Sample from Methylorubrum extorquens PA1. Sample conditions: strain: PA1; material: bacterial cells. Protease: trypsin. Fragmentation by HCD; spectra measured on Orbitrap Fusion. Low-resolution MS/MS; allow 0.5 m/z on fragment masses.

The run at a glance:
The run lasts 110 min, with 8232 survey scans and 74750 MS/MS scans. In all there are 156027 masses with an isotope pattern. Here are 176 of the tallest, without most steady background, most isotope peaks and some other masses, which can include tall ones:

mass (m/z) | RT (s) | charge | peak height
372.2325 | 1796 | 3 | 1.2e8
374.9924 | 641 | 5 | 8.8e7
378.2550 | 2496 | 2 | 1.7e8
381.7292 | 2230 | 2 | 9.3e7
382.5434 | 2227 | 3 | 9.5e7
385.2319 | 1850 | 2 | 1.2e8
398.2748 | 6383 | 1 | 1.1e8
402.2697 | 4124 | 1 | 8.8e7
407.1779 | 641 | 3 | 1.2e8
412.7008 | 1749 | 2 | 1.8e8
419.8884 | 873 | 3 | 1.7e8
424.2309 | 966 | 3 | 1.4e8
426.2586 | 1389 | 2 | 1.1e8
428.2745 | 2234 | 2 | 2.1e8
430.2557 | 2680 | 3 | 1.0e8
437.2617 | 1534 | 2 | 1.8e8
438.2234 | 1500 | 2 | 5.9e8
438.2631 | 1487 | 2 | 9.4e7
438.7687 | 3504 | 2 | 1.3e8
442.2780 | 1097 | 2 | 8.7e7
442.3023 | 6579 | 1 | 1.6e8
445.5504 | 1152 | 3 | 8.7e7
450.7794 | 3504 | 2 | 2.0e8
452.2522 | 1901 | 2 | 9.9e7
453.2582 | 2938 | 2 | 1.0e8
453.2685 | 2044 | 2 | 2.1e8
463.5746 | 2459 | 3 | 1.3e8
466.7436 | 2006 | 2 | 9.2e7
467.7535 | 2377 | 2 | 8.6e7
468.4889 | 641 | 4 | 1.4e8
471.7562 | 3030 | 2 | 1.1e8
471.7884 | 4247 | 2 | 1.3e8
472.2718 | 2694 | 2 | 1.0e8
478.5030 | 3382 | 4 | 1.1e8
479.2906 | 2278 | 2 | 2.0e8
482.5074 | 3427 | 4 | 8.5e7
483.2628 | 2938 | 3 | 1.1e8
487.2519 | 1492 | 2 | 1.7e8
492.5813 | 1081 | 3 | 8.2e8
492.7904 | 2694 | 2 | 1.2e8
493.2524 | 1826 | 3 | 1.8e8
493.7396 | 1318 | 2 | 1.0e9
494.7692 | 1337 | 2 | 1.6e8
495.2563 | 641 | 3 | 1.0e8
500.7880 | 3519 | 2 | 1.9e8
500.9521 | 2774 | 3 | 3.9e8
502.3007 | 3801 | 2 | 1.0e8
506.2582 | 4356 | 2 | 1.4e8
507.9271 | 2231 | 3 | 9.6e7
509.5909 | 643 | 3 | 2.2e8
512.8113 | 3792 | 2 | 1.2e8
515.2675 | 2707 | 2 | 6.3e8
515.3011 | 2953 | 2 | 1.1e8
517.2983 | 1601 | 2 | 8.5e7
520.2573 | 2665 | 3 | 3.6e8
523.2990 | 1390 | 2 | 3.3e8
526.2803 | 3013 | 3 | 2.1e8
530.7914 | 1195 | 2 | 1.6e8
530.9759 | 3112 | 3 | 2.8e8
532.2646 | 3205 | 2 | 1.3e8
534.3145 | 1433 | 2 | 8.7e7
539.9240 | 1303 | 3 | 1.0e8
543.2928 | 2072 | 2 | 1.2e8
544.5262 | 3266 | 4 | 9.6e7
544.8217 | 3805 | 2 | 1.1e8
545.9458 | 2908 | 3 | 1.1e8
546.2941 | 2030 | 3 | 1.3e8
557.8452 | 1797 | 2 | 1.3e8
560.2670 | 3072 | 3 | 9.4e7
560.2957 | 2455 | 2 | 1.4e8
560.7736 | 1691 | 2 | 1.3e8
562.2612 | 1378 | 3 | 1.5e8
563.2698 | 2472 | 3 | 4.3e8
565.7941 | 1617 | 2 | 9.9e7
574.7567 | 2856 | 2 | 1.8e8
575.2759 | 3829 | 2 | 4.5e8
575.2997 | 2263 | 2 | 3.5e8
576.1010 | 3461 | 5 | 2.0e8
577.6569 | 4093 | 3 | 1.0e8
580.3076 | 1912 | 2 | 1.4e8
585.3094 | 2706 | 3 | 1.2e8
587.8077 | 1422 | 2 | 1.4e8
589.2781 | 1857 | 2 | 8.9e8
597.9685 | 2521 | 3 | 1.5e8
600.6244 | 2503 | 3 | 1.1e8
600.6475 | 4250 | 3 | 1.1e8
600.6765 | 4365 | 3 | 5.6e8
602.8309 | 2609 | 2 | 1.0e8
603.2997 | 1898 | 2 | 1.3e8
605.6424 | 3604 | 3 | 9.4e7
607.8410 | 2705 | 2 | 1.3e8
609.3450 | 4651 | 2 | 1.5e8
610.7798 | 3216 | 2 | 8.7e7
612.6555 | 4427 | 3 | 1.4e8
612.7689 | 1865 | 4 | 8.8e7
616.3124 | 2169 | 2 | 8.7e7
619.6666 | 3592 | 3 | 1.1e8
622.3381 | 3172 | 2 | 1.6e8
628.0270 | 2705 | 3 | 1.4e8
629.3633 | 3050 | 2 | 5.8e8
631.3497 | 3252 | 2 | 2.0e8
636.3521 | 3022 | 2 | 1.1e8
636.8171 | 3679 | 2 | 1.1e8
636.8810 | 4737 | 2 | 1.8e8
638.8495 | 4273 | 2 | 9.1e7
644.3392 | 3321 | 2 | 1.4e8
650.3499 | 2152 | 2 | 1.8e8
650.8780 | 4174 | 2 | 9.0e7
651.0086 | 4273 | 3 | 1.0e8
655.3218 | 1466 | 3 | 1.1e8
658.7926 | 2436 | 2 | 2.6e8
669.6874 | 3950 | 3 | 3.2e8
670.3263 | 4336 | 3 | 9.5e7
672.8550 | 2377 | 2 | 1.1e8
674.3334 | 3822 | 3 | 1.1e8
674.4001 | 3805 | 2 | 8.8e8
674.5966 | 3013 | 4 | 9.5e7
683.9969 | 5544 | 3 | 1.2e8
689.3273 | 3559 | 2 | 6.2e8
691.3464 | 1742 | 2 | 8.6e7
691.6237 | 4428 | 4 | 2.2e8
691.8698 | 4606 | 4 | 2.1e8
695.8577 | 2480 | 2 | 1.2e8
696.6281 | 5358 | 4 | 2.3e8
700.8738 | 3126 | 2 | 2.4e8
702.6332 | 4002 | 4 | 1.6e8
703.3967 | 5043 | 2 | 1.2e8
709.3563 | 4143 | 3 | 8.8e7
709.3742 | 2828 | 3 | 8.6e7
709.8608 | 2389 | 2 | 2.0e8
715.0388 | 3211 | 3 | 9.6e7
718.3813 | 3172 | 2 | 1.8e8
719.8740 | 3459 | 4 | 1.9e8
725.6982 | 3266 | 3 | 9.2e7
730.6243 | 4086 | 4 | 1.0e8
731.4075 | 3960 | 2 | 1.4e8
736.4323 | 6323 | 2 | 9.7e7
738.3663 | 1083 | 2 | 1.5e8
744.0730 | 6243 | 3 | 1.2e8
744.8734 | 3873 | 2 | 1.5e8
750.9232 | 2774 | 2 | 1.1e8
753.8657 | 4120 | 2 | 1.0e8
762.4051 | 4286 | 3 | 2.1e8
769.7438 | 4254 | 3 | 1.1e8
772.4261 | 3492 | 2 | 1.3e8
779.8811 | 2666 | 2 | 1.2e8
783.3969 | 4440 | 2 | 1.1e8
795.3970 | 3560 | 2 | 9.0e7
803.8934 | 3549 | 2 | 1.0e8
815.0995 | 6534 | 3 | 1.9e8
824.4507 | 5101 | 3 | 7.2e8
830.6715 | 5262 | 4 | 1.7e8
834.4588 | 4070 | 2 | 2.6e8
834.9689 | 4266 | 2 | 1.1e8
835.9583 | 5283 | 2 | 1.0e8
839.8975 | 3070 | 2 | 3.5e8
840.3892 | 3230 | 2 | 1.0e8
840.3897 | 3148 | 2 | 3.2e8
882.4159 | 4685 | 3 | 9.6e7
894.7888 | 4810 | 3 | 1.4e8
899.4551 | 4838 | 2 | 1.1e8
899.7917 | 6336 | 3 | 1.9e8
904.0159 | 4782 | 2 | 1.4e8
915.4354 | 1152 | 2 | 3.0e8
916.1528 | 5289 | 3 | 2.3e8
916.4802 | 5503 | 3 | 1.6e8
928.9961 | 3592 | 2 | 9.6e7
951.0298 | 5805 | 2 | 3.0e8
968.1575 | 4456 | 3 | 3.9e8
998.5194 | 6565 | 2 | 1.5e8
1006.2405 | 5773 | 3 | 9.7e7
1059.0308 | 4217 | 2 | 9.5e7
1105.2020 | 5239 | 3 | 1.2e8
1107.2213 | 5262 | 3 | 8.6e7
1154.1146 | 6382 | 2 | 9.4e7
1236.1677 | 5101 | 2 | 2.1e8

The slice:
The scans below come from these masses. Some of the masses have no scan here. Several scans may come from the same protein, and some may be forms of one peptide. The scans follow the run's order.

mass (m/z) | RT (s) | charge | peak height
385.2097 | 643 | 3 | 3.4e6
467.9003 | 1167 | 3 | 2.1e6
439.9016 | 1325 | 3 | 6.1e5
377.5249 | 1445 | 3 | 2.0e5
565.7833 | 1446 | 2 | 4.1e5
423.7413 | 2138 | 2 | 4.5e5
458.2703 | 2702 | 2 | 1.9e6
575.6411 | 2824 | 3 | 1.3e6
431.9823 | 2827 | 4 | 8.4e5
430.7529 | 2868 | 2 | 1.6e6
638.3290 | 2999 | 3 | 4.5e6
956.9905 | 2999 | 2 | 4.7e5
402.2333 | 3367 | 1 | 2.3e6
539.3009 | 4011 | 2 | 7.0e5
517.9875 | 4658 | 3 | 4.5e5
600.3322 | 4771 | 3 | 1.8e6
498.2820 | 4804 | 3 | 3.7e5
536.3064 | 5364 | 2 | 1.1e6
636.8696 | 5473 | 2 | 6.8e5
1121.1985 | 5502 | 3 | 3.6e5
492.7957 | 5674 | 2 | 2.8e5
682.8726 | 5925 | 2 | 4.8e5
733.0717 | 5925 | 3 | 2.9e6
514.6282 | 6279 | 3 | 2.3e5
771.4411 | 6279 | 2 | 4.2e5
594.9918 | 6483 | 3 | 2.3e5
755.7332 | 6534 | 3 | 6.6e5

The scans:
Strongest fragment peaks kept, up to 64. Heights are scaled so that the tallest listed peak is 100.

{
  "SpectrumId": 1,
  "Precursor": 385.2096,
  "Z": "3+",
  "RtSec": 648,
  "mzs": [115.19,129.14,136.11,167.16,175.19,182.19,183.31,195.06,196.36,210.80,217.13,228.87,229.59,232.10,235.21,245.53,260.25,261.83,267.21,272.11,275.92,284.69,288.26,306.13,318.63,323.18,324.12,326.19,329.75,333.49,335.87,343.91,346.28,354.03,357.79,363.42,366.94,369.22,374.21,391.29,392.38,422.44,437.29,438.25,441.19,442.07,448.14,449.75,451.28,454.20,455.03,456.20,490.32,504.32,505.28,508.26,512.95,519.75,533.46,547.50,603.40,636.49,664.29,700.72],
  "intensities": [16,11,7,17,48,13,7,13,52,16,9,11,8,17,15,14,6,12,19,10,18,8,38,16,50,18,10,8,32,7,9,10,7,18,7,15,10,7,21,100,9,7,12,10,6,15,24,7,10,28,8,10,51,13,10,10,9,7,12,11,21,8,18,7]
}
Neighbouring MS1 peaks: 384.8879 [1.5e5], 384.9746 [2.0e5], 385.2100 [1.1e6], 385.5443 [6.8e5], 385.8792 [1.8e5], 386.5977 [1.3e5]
Ions assigned: none made
Candidate sequences: none found

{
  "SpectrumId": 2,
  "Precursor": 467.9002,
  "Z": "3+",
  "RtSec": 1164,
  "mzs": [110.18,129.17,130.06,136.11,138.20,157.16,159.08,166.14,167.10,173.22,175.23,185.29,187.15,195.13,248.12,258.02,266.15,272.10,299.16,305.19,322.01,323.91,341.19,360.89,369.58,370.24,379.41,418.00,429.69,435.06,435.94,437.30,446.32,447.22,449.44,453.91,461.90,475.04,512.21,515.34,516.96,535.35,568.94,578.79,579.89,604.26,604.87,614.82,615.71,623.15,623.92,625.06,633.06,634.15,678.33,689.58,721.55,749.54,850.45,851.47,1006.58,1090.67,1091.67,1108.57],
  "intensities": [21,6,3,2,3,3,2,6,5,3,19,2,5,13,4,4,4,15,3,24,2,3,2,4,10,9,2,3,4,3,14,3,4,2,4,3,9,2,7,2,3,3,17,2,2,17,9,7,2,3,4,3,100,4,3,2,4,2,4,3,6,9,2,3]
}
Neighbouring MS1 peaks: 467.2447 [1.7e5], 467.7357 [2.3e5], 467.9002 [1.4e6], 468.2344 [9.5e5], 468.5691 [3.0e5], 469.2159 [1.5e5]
Ions assigned:
H immonium: 110.18
Y immonium: 136.11
y1-H2O: 157.16
y1: 175.23
b2: 195.13
b3-H2O: 248.12
b3: 266.15
y2-H2O: 272.10
y4 2+: 305.19
y5 2+: 369.58
y3: 446.32
p-H2O 3+: 461.90
y8 2+: 512.21
b6: 535.35
y9 2+: 568.94
y10 2+: 604.26
y11 2+: 633.06
y6-NH3: 850.45
Candidate sequences:
1. HGALGVEEYRDR, probability 99%
Source protein: Glutamate--tRNA ligase 1 (gltX1, A9W910, Methylorubrum extorquens)

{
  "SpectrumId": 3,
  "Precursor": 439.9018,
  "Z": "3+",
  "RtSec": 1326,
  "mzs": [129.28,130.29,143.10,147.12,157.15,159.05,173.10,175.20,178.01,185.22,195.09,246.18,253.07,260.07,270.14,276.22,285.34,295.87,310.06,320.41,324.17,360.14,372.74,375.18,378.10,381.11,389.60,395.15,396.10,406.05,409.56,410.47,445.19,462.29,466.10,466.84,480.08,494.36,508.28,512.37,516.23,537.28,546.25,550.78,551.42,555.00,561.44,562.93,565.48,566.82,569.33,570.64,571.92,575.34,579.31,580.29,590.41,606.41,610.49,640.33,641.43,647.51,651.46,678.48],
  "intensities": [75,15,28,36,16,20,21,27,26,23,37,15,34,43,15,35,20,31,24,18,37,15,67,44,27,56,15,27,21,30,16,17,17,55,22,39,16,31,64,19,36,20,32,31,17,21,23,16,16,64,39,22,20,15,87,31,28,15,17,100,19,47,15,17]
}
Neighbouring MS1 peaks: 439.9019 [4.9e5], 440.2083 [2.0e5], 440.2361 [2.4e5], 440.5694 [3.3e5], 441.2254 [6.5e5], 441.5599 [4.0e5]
Ions assigned:
y1: 147.12
b2: 195.09
y2: 260.07
y5 2+: 285.34
b3: 324.17
y3: 375.18
b4: 395.15
y8 2+: 406.05
y9 2+: 462.29
b5: 508.28
y4: 512.37
y5: 569.33
b6: 579.31
b6 iso1: 580.29
y6: 640.33
y6 iso1: 641.43
Candidate sequences:
1. GHEALAVAGHDIK, probability 99%
Source protein: Bifunctional glutamine synthetase adenylyltransferase/adenylyl-removing enzyme (glnE, B7KZ36, Methylorubrum extorquens)

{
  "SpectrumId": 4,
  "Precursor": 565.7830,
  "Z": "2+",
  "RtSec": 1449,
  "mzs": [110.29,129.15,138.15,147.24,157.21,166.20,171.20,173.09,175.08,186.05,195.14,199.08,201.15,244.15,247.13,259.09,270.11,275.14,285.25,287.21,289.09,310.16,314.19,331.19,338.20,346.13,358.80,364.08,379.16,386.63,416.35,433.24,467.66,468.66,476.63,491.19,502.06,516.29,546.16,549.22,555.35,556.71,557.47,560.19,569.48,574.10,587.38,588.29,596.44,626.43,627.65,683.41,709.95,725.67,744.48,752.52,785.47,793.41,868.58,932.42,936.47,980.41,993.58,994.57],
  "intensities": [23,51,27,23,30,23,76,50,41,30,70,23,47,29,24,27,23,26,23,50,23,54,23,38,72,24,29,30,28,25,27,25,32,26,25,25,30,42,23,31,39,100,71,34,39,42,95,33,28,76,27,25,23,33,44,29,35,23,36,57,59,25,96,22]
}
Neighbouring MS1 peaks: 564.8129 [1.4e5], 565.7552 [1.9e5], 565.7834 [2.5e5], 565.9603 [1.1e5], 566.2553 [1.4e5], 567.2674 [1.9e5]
Relative to scan 2, this peptide measures about 271.13 Da lighter. The peaks in common include scan 2's b2 and y1. Shifted by that mass, divided by the ion's charge: that scan's y9 2+ to 433.24 (y7 2+ here).
Ions assigned:
y1-H2O: 157.21
y1: 175.08
b2: 195.14
y2: 338.20
b4: 379.16
y7 2+: 433.24
p-H2O 2+: 556.71
b8: 793.41
y8: 936.47
y9: 993.58
y9 iso1: 994.57
Candidate sequences:
1. HGALGVEEYR, probability 99%
Source protein: Glutamate--tRNA ligase 1 (gltX1, A9W910, Methylorubrum extorquens)

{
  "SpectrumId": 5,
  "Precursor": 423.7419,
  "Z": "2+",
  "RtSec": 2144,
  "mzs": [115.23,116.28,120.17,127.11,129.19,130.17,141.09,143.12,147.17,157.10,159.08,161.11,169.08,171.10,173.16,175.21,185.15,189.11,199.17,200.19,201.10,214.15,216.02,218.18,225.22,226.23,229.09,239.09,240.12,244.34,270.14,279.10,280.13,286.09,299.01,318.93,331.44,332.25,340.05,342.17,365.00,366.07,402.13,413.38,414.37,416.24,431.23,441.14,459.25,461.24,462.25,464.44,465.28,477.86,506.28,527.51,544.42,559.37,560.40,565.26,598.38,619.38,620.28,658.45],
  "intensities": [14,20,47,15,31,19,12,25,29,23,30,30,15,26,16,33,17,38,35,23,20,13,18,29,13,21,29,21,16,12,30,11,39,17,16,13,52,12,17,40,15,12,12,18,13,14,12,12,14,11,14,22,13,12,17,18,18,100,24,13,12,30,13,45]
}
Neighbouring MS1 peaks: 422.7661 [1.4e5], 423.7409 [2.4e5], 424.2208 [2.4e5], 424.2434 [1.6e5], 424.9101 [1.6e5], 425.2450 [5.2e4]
Ions assigned:
y1-H2O: 129.19
y1: 147.17
a2: 161.11
b2-H2O: 171.10
b2: 189.11
y2: 218.18
b3-H2O: 270.14
y5 2+: 280.13
y3: 331.44
y4: 462.25
y5: 559.37
y5 iso1: 560.40
y6: 658.45
Candidate sequences:
1. STVPMLAK, probability 95%
Source protein: Bifunctional glutamine synthetase adenylyltransferase/adenylyl-removing enzyme (glnE, B7KZ36, Methylorubrum extorquens)

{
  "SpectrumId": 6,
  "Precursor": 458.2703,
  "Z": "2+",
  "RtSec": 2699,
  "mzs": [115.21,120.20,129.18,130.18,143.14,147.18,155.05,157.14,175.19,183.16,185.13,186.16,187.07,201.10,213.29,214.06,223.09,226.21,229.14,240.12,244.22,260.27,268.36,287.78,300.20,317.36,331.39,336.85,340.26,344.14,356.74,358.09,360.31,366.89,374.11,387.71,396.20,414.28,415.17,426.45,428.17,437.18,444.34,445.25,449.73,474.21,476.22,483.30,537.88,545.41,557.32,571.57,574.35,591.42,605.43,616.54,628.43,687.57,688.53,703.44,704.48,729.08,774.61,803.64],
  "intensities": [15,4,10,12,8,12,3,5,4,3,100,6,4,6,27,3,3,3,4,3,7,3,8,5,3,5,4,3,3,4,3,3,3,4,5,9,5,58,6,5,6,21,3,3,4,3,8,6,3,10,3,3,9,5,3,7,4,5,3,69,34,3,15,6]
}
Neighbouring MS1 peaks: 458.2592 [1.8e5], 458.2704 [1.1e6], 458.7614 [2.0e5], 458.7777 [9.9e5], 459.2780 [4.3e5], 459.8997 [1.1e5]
Ions assigned:
y1-H2O: 129.18
y1-NH3: 130.18
y1: 147.18
a2: 185.13
b2: 213.29
y2: 260.27
y3: 317.36
y4: 414.28
y4 iso1: 415.17
y5: 545.41
a7: 628.43
y7: 703.44
y7 iso1: 704.48
Candidate sequences:
1. LVSAMPGLK, probability 99%
Source protein: Glutamate--tRNA ligase 1 (gltX1, A9W910, Methylorubrum extorquens)

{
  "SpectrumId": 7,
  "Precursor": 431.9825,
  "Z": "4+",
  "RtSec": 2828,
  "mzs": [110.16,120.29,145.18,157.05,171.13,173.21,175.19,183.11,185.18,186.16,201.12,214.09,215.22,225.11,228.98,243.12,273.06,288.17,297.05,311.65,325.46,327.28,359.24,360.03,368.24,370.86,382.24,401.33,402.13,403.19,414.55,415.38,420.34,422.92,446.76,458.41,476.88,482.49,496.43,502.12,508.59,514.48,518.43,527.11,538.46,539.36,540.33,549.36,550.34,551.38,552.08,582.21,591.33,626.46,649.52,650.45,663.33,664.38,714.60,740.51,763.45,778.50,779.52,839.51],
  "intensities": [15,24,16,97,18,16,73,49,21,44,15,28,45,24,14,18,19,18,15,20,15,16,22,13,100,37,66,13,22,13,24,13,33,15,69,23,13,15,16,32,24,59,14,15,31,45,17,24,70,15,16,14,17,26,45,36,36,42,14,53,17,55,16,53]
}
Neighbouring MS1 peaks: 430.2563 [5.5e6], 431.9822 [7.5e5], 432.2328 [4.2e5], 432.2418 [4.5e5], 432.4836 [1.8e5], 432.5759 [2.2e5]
Ions assigned:
H immonium: 110.16
F immonium: 120.29
a2 or y1-H2O: 157.05
y1: 175.19
b2: 185.18
y5 2+: 325.46
y7 2+: 458.41
y12 3+: 476.88
y8 2+: 502.12
y13 3+: 514.48
y4: 550.34
y4 iso1: 551.38
b6-NH3: 591.33
y5: 649.52
y12 2+: 714.60
y6: 778.50
y6 iso1: 779.52
Candidate sequences:
1. ALLGRPDSHEVFLDR, probability 99%
Source protein: Bifunctional glutamine synthetase adenylyltransferase/adenylyl-removing enzyme (glnE, B7KZ36, Methylorubrum extorquens)

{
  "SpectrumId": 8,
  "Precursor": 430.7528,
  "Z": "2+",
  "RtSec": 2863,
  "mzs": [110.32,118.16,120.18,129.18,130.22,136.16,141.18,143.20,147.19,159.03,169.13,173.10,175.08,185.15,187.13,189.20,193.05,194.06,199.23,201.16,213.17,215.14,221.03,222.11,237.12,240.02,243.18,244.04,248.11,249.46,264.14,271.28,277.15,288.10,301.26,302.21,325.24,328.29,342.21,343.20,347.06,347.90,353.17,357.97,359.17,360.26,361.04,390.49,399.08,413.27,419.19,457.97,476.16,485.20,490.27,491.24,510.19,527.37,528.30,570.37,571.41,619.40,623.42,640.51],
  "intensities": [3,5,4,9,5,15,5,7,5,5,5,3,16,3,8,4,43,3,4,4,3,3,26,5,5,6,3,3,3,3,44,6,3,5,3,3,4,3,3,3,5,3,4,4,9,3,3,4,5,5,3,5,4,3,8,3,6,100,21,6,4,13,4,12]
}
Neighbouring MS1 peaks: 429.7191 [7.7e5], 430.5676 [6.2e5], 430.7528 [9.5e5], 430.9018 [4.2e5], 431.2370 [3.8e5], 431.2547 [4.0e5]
Ions assigned:
Y immonium: 136.16
y1: 175.08
a2: 193.05
b2: 221.03
y5 2+: 264.14
y2: 288.10
y3-NH3: 342.21
y3: 359.17
y3 iso1: 360.26
y5: 527.37
y5 iso1: 528.30
y6: 640.51
Candidate sequences:
1. GYLPAALR, probability 95%
Source protein: Glutamate--tRNA ligase 1 (gltX1, A9W910, Methylorubrum extorquens)

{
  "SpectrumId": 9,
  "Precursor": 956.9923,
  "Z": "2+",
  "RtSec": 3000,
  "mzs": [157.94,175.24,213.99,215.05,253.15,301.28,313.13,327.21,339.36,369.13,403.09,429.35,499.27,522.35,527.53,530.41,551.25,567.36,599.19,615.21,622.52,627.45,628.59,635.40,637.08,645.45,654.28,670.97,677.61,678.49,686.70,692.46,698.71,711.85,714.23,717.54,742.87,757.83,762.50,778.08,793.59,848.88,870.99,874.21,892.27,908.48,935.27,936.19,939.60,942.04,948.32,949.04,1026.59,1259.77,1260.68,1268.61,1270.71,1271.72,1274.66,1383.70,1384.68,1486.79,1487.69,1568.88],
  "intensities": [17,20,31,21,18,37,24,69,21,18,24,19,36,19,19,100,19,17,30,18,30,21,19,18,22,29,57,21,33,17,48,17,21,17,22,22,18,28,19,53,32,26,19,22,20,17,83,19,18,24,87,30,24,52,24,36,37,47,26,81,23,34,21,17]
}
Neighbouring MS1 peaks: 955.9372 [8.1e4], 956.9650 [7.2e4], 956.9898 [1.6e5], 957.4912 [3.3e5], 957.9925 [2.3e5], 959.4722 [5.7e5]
Ions assigned:
y1: 175.24
b2-NH3: 253.15
a3: 313.13
y5: 530.41
y6-H2O: 627.45
y6: 645.45
b6: 654.28
b13 2+: 692.46
p-H2O 2+: 948.32
y12: 1259.77
y12 iso1: 1260.68
b12: 1268.61
b13: 1383.70
b13 iso1: 1384.68
Candidate sequences:
1. LRAPSEGETVVEDAVQGR, probability 90%
Source protein: Glutamate--tRNA ligase 1 (gltX1, A9W910, Methylorubrum extorquens)

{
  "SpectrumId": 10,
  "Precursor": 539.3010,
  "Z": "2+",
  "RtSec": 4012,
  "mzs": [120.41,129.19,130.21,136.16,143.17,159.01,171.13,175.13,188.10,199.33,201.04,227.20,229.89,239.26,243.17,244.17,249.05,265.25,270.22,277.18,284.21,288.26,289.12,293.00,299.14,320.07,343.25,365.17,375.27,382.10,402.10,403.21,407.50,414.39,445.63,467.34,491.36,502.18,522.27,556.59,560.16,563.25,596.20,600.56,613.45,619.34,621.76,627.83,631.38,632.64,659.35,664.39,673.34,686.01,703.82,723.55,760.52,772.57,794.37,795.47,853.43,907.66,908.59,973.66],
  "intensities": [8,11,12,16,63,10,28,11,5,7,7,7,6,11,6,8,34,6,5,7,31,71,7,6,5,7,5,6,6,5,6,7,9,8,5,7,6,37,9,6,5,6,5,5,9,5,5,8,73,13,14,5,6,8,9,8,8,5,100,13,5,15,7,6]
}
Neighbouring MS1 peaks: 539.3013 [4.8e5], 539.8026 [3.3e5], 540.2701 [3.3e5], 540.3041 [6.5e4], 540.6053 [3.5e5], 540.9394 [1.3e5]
Ions assigned:
Y immonium: 136.16
a2: 143.17
b2: 171.13
y1: 175.13
y2-H2O: 270.22
b3: 284.21
y2: 288.26
y3: 403.21
y4: 502.18
y5: 631.38
y6: 794.37
y6 iso1: 795.47
y7: 907.66
y7 iso1: 908.59
Candidate sequences:
1. GLLYEVDLR, probability 99%
Source protein: Bifunctional glutamine synthetase adenylyltransferase/adenylyl-removing enzyme (glnE, B7KZ36, Methylorubrum extorquens)

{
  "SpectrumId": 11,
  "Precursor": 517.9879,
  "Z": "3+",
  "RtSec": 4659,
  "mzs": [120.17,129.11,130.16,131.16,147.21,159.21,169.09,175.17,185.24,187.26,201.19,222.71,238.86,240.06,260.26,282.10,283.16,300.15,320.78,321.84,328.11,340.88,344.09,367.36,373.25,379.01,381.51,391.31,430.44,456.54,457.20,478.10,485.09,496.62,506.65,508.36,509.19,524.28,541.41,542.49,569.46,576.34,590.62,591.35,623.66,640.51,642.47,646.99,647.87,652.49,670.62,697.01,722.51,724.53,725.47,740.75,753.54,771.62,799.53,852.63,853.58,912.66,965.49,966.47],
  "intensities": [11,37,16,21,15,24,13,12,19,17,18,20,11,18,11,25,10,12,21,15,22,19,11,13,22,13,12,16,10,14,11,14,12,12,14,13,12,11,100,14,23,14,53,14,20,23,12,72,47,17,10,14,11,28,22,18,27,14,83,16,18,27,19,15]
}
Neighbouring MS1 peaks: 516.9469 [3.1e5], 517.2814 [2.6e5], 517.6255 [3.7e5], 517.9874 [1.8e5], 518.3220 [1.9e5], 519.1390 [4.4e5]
Ions assigned:
y1-H2O: 129.11
y1: 147.21
y4 2+: 222.71
y2: 260.26
y6 2+: 320.78
y3: 373.25
b9 2+: 506.65
y5: 541.41
y5 iso1: 542.49
b5: 569.46
b11 2+: 590.62
y6: 640.51
a6: 642.47
b12 2+: 646.99
y7: 753.54
b7: 799.53
b8: 912.66
Candidate sequences:
1. AREVLTELVPALLK, probability 99%
Source protein: Bifunctional glutamine synthetase adenylyltransferase/adenylyl-removing enzyme (glnE, B7KZ36, Methylorubrum extorquens)

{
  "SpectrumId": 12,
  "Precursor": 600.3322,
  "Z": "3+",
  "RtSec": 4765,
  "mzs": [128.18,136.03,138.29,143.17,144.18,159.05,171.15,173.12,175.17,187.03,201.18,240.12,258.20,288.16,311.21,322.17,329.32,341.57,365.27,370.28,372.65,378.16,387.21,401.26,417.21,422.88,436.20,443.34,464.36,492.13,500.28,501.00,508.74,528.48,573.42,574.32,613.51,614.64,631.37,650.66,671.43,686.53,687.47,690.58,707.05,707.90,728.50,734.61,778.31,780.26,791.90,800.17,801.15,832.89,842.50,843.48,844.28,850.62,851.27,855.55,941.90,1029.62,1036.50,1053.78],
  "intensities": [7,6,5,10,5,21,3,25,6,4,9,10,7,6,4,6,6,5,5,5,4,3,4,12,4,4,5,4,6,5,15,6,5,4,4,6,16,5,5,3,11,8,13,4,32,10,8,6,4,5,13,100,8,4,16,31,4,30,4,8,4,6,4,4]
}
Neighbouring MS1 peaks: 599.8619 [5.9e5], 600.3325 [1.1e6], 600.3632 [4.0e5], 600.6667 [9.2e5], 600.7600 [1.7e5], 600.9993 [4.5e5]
Ions assigned:
W immonium: 159.05
a2: 173.12
y1: 175.17
b2: 201.18
y2: 288.16
b3: 387.21
y3: 401.26
y4: 500.28
y5: 613.51
y11 2+: 671.43
y12 2+: 707.05
y6: 728.50
y13 2+: 800.17
y7 or b7: 843.48
y14 2+: 850.62
Candidate sequences:
1. VTWANRDLDDLVLLR, probability 99%
Source protein: Glutamate--tRNA ligase 1 (gltX1, A9W910, Methylorubrum extorquens)

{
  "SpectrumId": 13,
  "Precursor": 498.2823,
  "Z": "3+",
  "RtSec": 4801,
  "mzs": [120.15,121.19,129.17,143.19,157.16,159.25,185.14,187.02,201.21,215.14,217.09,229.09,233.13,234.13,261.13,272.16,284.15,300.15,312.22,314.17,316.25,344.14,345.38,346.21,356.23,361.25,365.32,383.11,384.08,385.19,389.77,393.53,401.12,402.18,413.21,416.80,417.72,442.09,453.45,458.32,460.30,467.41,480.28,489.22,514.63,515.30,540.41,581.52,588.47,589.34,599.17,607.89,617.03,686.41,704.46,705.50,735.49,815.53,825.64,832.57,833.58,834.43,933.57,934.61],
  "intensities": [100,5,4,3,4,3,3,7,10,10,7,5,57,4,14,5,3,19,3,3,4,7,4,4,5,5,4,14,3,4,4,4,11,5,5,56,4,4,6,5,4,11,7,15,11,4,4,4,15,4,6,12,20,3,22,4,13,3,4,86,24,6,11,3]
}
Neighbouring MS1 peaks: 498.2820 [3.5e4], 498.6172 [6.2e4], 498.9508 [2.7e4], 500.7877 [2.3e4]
Ions assigned:
F immonium: 120.15
y1-H2O: 129.17
W immonium: 159.25
a2: 233.13
b2: 261.13
y6 2+: 416.80
y7 2+: 467.41
y3: 489.22
y9 2+: 581.52
y4: 588.47
y4 iso1: 589.34
y10-H2O 2+: 607.89
y10 2+: 617.03
y5: 735.49
y6: 832.57
y6 iso1: 833.58
y7: 933.57
y7 iso1: 934.61
Candidate sequences:
1. FLADLTPFVWRK, probability 99%
Source protein: Bifunctional glutamine synthetase adenylyltransferase/adenylyl-removing enzyme (glnE, B7KZ36, Methylorubrum extorquens)

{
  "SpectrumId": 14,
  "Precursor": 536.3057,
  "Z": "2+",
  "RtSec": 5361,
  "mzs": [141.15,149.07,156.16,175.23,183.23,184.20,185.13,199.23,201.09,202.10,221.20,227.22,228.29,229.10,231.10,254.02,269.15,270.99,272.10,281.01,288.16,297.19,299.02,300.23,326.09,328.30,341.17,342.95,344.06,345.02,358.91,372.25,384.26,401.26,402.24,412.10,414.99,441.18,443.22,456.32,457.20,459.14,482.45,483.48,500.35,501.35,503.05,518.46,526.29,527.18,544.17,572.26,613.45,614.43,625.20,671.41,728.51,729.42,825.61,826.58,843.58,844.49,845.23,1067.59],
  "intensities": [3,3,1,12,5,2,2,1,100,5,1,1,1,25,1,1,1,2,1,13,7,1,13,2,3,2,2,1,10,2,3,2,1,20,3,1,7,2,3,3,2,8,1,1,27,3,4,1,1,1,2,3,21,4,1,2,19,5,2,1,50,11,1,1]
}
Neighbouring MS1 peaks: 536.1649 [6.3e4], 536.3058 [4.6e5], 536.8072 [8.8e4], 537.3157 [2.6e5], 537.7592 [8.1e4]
Relative to scan 12, the neutral mass is about 727.38 Da lighter. Recurring here: scan 12's y1, y2, y3, y4, y5 and y6.
Ions assigned:
y1: 175.23
a2: 201.09
b2: 229.10
y2: 288.16
b3-H2O: 326.09
b3: 344.06
y3: 401.26
y3 iso1: 402.24
b4-H2O: 441.18
b4: 459.14
y4: 500.35
y4 iso1: 501.35
b5: 572.26
y5: 613.45
y5 iso1: 614.43
y6: 728.51
y6 iso1: 729.42
y7: 843.58
y7 iso1: 844.49
Candidate sequences:
1. DLDDLVLLR, probability 99%
Source protein: Glutamate--tRNA ligase 1 (gltX1, A9W910, Methylorubrum extorquens)

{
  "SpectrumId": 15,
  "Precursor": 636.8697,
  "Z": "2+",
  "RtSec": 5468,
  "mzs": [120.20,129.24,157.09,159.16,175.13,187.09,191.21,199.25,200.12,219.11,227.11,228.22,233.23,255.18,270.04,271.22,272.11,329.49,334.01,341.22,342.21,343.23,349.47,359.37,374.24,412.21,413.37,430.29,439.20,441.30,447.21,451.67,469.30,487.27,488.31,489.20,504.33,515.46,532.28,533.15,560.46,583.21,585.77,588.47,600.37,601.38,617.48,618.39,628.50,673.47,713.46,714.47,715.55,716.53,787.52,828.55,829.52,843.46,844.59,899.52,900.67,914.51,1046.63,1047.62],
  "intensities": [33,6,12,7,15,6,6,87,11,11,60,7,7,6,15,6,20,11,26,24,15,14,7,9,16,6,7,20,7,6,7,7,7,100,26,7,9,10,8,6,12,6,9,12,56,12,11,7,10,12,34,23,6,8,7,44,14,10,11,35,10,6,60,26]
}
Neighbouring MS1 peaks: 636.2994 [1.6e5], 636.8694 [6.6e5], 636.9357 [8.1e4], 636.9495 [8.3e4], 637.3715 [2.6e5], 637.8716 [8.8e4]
Ions assigned:
F immonium: 120.20
y1-H2O: 157.09
y1: 175.13
a2: 199.25
b2: 227.11
y2-NH3: 255.18
y2: 272.11
y3: 343.23
b3: 374.24
y4-H2O: 412.21
y4: 430.29
y9-H2O 2+: 441.30
y5-H2O: 469.30
y5: 487.27
y5 iso1: 488.31
a5: 532.28
b5: 560.46
y6: 600.37
y6 iso1: 601.38
b6: 673.47
y7: 713.46
y8: 828.55
y8 iso1: 829.52
b8: 843.46
y9: 899.52
y9 iso1: 900.67
y10: 1046.63
y10 iso1: 1047.62
Candidate sequences:
1. LLFADLLGSAPR, probability 99%
Source protein: Bifunctional glutamine synthetase adenylyltransferase/adenylyl-removing enzyme (glnE, B7KZ36, Methylorubrum extorquens)

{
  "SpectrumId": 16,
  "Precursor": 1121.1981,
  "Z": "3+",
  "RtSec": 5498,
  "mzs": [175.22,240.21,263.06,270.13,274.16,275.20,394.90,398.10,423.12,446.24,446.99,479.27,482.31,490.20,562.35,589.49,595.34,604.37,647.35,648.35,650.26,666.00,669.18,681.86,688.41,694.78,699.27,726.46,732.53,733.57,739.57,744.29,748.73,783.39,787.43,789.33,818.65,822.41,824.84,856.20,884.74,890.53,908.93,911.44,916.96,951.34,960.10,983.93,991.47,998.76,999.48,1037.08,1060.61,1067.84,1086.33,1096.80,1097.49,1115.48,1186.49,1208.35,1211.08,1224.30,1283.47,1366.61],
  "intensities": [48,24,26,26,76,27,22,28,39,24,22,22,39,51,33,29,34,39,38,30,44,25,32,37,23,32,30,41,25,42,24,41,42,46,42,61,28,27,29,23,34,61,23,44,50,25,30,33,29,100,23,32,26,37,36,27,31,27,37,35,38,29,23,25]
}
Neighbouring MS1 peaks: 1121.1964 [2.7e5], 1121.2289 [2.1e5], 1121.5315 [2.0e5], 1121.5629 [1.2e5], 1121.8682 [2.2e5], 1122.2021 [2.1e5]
Ions assigned:
y1: 175.22
b2: 270.13
b4: 482.31
y3: 490.20
y4: 604.37
y5: 732.53
b15-H2O 2+: 739.57
b15 2+: 748.73
y6: 789.33
b17-H2O 2+: 818.65
y7: 890.53
b18 2+: 908.93
y8: 991.47
y18-H2O 2+: 1060.61
p-H2O 3+: 1115.48
b22 2+: 1186.49
y10: 1283.47
Candidate sequences:
1. LRPDPGSTPTAMSLASAYVYYETTGQNWER, probability 90%
Source protein: Bifunctional glutamine synthetase adenylyltransferase/adenylyl-removing enzyme (glnE, B7KZ36, Methylorubrum extorquens)

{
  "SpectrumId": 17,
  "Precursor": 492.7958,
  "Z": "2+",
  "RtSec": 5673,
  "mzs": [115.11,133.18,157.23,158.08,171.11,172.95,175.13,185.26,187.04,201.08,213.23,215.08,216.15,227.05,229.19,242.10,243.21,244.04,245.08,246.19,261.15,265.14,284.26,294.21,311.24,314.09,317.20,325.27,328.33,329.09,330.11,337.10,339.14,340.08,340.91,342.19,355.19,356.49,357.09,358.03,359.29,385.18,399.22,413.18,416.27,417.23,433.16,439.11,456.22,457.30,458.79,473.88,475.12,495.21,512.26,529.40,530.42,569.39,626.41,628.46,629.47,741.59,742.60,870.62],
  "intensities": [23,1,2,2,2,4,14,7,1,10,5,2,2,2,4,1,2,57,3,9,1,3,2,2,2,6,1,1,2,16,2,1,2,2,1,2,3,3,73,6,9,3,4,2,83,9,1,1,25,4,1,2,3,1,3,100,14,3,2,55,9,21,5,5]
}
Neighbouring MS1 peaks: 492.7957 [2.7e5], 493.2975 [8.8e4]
Ions assigned:
y1-NH3: 158.08
y1: 175.13
y2-NH3: 229.19
y2: 246.19
y5 2+: 265.14
y3: 317.20
a4: 329.09
b4: 357.09
b4 iso1: 358.03
y4-NH3: 399.22
y4: 416.27
y4 iso1: 417.23
b5: 456.22
b5 iso1: 457.30
y5-NH3: 512.26
y5: 529.40
y5 iso1: 530.42
b6: 569.39
y6: 628.46
y6 iso1: 629.47
Candidate sequences:
1. DAVAVIVAAR, probability 40%
2. DAVVAIVAAR, probability 35%
3. another sequence or form, probability 25%
The order of two neighbouring residues is in doubt.

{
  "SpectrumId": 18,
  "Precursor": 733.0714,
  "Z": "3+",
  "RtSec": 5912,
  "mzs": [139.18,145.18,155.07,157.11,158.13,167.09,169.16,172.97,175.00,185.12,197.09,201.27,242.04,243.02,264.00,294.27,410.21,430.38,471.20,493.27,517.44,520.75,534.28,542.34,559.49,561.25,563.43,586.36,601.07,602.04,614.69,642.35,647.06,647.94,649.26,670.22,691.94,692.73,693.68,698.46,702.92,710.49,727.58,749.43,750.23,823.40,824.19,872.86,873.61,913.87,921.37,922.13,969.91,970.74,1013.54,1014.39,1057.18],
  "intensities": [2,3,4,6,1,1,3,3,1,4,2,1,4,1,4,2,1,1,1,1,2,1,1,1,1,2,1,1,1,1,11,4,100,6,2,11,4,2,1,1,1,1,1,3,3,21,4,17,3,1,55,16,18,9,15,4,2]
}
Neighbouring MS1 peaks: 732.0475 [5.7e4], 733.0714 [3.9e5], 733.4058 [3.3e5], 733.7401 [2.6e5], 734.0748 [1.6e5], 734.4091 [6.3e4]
Ions assigned:
a2: 145.18
b2-H2O: 155.07
y1-H2O: 157.11
b2: 172.97
b3-H2O: 242.04
y17 3+: 614.69
y12 2+: 642.35
b13-H2O 2+ or y18 3+: 647.06
y13 2+: 691.94
y14 2+: 749.43
y15 2+: 823.40
y16 2+: 872.86
y17 2+: 921.37
y18 2+: 969.91
y19 2+: 1013.54
Candidate sequences:
1. ATSPPVFDVLAVLGRDEALAR, probability 99%
Source protein: Glutamate--tRNA ligase 1 (gltX1, A9W910, Methylorubrum extorquens)

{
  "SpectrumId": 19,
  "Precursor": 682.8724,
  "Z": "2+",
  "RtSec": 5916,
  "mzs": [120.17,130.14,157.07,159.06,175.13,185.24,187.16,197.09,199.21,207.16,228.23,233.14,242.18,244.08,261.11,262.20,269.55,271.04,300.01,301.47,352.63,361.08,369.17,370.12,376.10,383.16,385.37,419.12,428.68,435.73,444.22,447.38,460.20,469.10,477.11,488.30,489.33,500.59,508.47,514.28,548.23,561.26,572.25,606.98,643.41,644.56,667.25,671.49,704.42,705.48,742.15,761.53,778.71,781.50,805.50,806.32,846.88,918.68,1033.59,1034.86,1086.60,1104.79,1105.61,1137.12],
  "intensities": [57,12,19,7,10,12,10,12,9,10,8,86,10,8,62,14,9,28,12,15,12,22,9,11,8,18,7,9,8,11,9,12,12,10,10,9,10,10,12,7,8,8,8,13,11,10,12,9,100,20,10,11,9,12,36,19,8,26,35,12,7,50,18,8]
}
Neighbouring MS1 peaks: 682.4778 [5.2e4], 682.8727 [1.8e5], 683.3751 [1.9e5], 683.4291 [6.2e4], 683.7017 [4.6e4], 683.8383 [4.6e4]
Relative to scan 13, the neutral mass is about 128.09 Da lighter. Recurring here: that scan's b2. Moved by the same mass: that scan's y3 to 361.08 (y2 here), y4 to 460.20 (y3 here), y6 to 704.42 (y5 here), y7 to 805.50 (y6 here).
Ions assigned:
y1-H2O: 157.07
W immonium: 159.06
y1: 175.13
a2: 233.14
b2: 261.11
y2: 361.08
a4: 419.12
b4: 447.38
y3: 460.20
b6-H2O: 643.41
y5: 704.42
y5 iso1: 705.48
y6: 805.50
y6 iso1: 806.32
y7: 918.68
y8: 1033.59
y9-H2O: 1086.60
y9: 1104.79
y9 iso1: 1105.61
Candidate sequences:
1. FLADLTPFVWR, probability 99%
Source protein: Bifunctional glutamine synthetase adenylyltransferase/adenylyl-removing enzyme (glnE, B7KZ36, Methylorubrum extorquens)

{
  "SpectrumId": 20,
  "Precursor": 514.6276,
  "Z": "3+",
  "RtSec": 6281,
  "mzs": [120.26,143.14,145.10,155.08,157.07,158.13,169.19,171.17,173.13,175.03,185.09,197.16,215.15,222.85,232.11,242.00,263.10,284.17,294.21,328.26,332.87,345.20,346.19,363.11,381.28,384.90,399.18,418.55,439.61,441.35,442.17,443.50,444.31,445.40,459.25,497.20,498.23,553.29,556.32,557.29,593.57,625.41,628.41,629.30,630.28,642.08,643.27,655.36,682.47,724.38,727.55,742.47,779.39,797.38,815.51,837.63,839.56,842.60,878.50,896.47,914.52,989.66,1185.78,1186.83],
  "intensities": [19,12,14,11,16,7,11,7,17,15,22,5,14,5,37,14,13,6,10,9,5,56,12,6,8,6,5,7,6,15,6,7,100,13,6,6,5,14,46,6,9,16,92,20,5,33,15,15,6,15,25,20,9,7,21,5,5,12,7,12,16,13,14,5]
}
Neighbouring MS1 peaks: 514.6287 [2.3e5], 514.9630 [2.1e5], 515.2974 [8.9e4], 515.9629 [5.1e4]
Compared with scan 18, the neutral mass is about 655.33 Da lighter. Recurring here: scan 18's b2. Moved by the same mass, divided by the ion's charge: that scan's y17 2+ to 593.57 (y11 2+ here), y18 2+ to 642.08 (y12 2+ here).
Ions assigned:
a2: 145.10
b2-H2O: 155.08
y1-H2O: 157.07
b2: 173.13
y1: 175.03
y2-NH3: 215.15
y4 2+: 222.85
y2: 232.11
y3-NH3: 328.26
y3: 345.20
b8-H2O 2+: 399.18
y4: 444.31
y4 iso1: 445.40
b6: 553.29
y11 2+: 593.57
y6: 628.41
y6 iso1: 629.30
y12 2+: 642.08
y7: 727.55
b8-H2O: 797.38
b8: 815.51
y8: 842.60
b9-H2O: 896.47
b9: 914.52
y9: 989.66
y11: 1185.78
y11 iso1: 1186.83
Candidate sequences:
1. ATSPPVFDVLAVLGR, probability 99%
Source protein: Glutamate--tRNA ligase 1 (gltX1, A9W910, Methylorubrum extorquens)

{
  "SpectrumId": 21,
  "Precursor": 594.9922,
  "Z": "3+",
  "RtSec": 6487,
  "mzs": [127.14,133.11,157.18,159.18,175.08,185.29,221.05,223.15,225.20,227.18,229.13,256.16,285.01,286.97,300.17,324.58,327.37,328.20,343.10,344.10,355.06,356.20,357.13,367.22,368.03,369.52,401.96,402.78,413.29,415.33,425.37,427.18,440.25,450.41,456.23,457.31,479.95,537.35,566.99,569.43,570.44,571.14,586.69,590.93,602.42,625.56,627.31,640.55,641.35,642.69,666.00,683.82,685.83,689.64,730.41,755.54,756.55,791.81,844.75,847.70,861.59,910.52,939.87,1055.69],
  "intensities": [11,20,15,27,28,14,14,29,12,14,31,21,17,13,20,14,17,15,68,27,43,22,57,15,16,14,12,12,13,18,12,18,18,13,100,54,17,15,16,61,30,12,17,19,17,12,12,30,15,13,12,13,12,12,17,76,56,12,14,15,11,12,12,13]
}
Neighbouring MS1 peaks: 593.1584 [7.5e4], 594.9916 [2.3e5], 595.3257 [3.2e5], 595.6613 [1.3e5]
Ions assigned:
b2-H2O: 127.14
y1: 175.08
y2-NH3 or y4 2+: 229.13
y3: 343.10
y4: 456.23
y5: 569.43
y5 iso1: 570.44
y6: 640.55
y6 iso1: 641.35
y13 2+: 683.82
y7: 755.54
Candidate sequences:
1. GSADSVLVDAIDAILPAR, probability 90%
Source protein: Glutamate--tRNA ligase 1 (gltX1, A9W910, Methylorubrum extorquens)

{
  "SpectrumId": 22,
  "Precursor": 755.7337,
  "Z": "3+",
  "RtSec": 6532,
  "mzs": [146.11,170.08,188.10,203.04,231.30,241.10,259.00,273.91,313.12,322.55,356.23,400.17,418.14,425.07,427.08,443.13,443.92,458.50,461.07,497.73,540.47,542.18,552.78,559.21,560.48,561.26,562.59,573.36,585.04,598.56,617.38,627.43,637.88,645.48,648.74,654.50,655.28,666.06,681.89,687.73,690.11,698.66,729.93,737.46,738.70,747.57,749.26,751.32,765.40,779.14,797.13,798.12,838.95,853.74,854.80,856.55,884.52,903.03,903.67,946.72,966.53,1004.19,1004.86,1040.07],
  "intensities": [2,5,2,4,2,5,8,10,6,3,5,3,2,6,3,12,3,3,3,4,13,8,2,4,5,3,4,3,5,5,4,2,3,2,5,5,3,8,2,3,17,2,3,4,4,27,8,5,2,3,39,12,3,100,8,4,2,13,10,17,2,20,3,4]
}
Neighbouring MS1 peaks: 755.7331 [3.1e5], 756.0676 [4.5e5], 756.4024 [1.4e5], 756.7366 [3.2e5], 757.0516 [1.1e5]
Ions assigned:
b2-H2O: 170.08
b2: 188.10
b3-H2O: 241.10
b3: 259.00
b5-H2O: 443.13
b5: 461.07
y10 2+: 540.47
b6-H2O: 542.18
y12 2+: 654.50
y13 2+: 690.11
y14 2+: 747.57
y15 2+: 797.13
y16 2+: 853.74
y17 2+: 903.03
y18 2+: 946.72
y19 2+: 1004.19
Candidate sequences:
1. [Carbamyl]-GSADSVLVDAIDAILPARGPER, probability 75%
2. another sequence or form, probability 25%
Source protein: Glutamate--tRNA ligase 1 (gltX1, A9W910, Methylorubrum extorquens), if the peptide is right

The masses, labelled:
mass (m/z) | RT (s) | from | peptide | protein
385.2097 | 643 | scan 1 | no label | -
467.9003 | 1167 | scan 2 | HGALGVEEYRDR | gltX1
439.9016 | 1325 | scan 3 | GHEALAVAGHDIK | glnE
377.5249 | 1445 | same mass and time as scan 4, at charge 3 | HGALGVEEYR | gltX1
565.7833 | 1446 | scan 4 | HGALGVEEYR | gltX1
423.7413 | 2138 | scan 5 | STVPMLAK | glnE
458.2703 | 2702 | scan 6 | LVSAMPGLK | gltX1
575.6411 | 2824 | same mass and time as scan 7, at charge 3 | ALLGRPDSHEVFLDR | glnE
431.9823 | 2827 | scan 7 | ALLGRPDSHEVFLDR | glnE
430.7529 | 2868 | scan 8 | GYLPAALR | gltX1
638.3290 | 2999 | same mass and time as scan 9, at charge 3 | LRAPSEGETVVEDAVQGR | gltX1
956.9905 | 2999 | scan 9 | LRAPSEGETVVEDAVQGR | gltX1
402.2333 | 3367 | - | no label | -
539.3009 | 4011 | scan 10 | GLLYEVDLR | glnE
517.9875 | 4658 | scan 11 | AREVLTELVPALLK | glnE
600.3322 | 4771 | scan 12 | VTWANRDLDDLVLLR | gltX1
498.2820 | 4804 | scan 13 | FLADLTPFVWRK | glnE
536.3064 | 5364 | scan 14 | DLDDLVLLR | gltX1
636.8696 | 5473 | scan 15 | LLFADLLGSAPR | glnE
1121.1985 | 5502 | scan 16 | LRPDPGSTPTAMSLASAYVYYETTGQNWER | glnE
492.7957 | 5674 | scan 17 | DAVAVIVAAR (only a guess) | -
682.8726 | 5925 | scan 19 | FLADLTPFVWR | glnE
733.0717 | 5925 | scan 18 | ATSPPVFDVLAVLGRDEALAR | gltX1
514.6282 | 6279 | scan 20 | ATSPPVFDVLAVLGR | gltX1
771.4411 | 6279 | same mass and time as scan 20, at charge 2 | ATSPPVFDVLAVLGR | gltX1
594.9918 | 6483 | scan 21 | GSADSVLVDAIDAILPAR | gltX1
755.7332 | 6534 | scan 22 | [Carbamyl]-GSADSVLVDAIDAILPARGPER (uncertain) | gltX1, if the peptide is right

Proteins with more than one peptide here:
- Scans 2, 4, 6, 8, 9, 12, 14, 18, 20 and 21: 10 peptides of Glutamate--tRNA ligase 1 (gltX1, A9W910, Methylorubrum extorquens). These scans cover residues 145-177, 245-264, 316-333, 351-359 and 447-467 of its 474 residues. Scan 22 may belong here too.
- Scans 3, 5, 7, 10, 11, 13, 15, 16 and 19: 9 peptides of Bifunctional glutamine synthetase adenylyltransferase/adenylyl-removing enzyme (glnE, B7KZ36, Methylorubrum extorquens). These scans cover residues 256-285, 304-315, 337-349, 380-387, 527-540, 580-591, 627-641 and 766-774 of its 985 residues.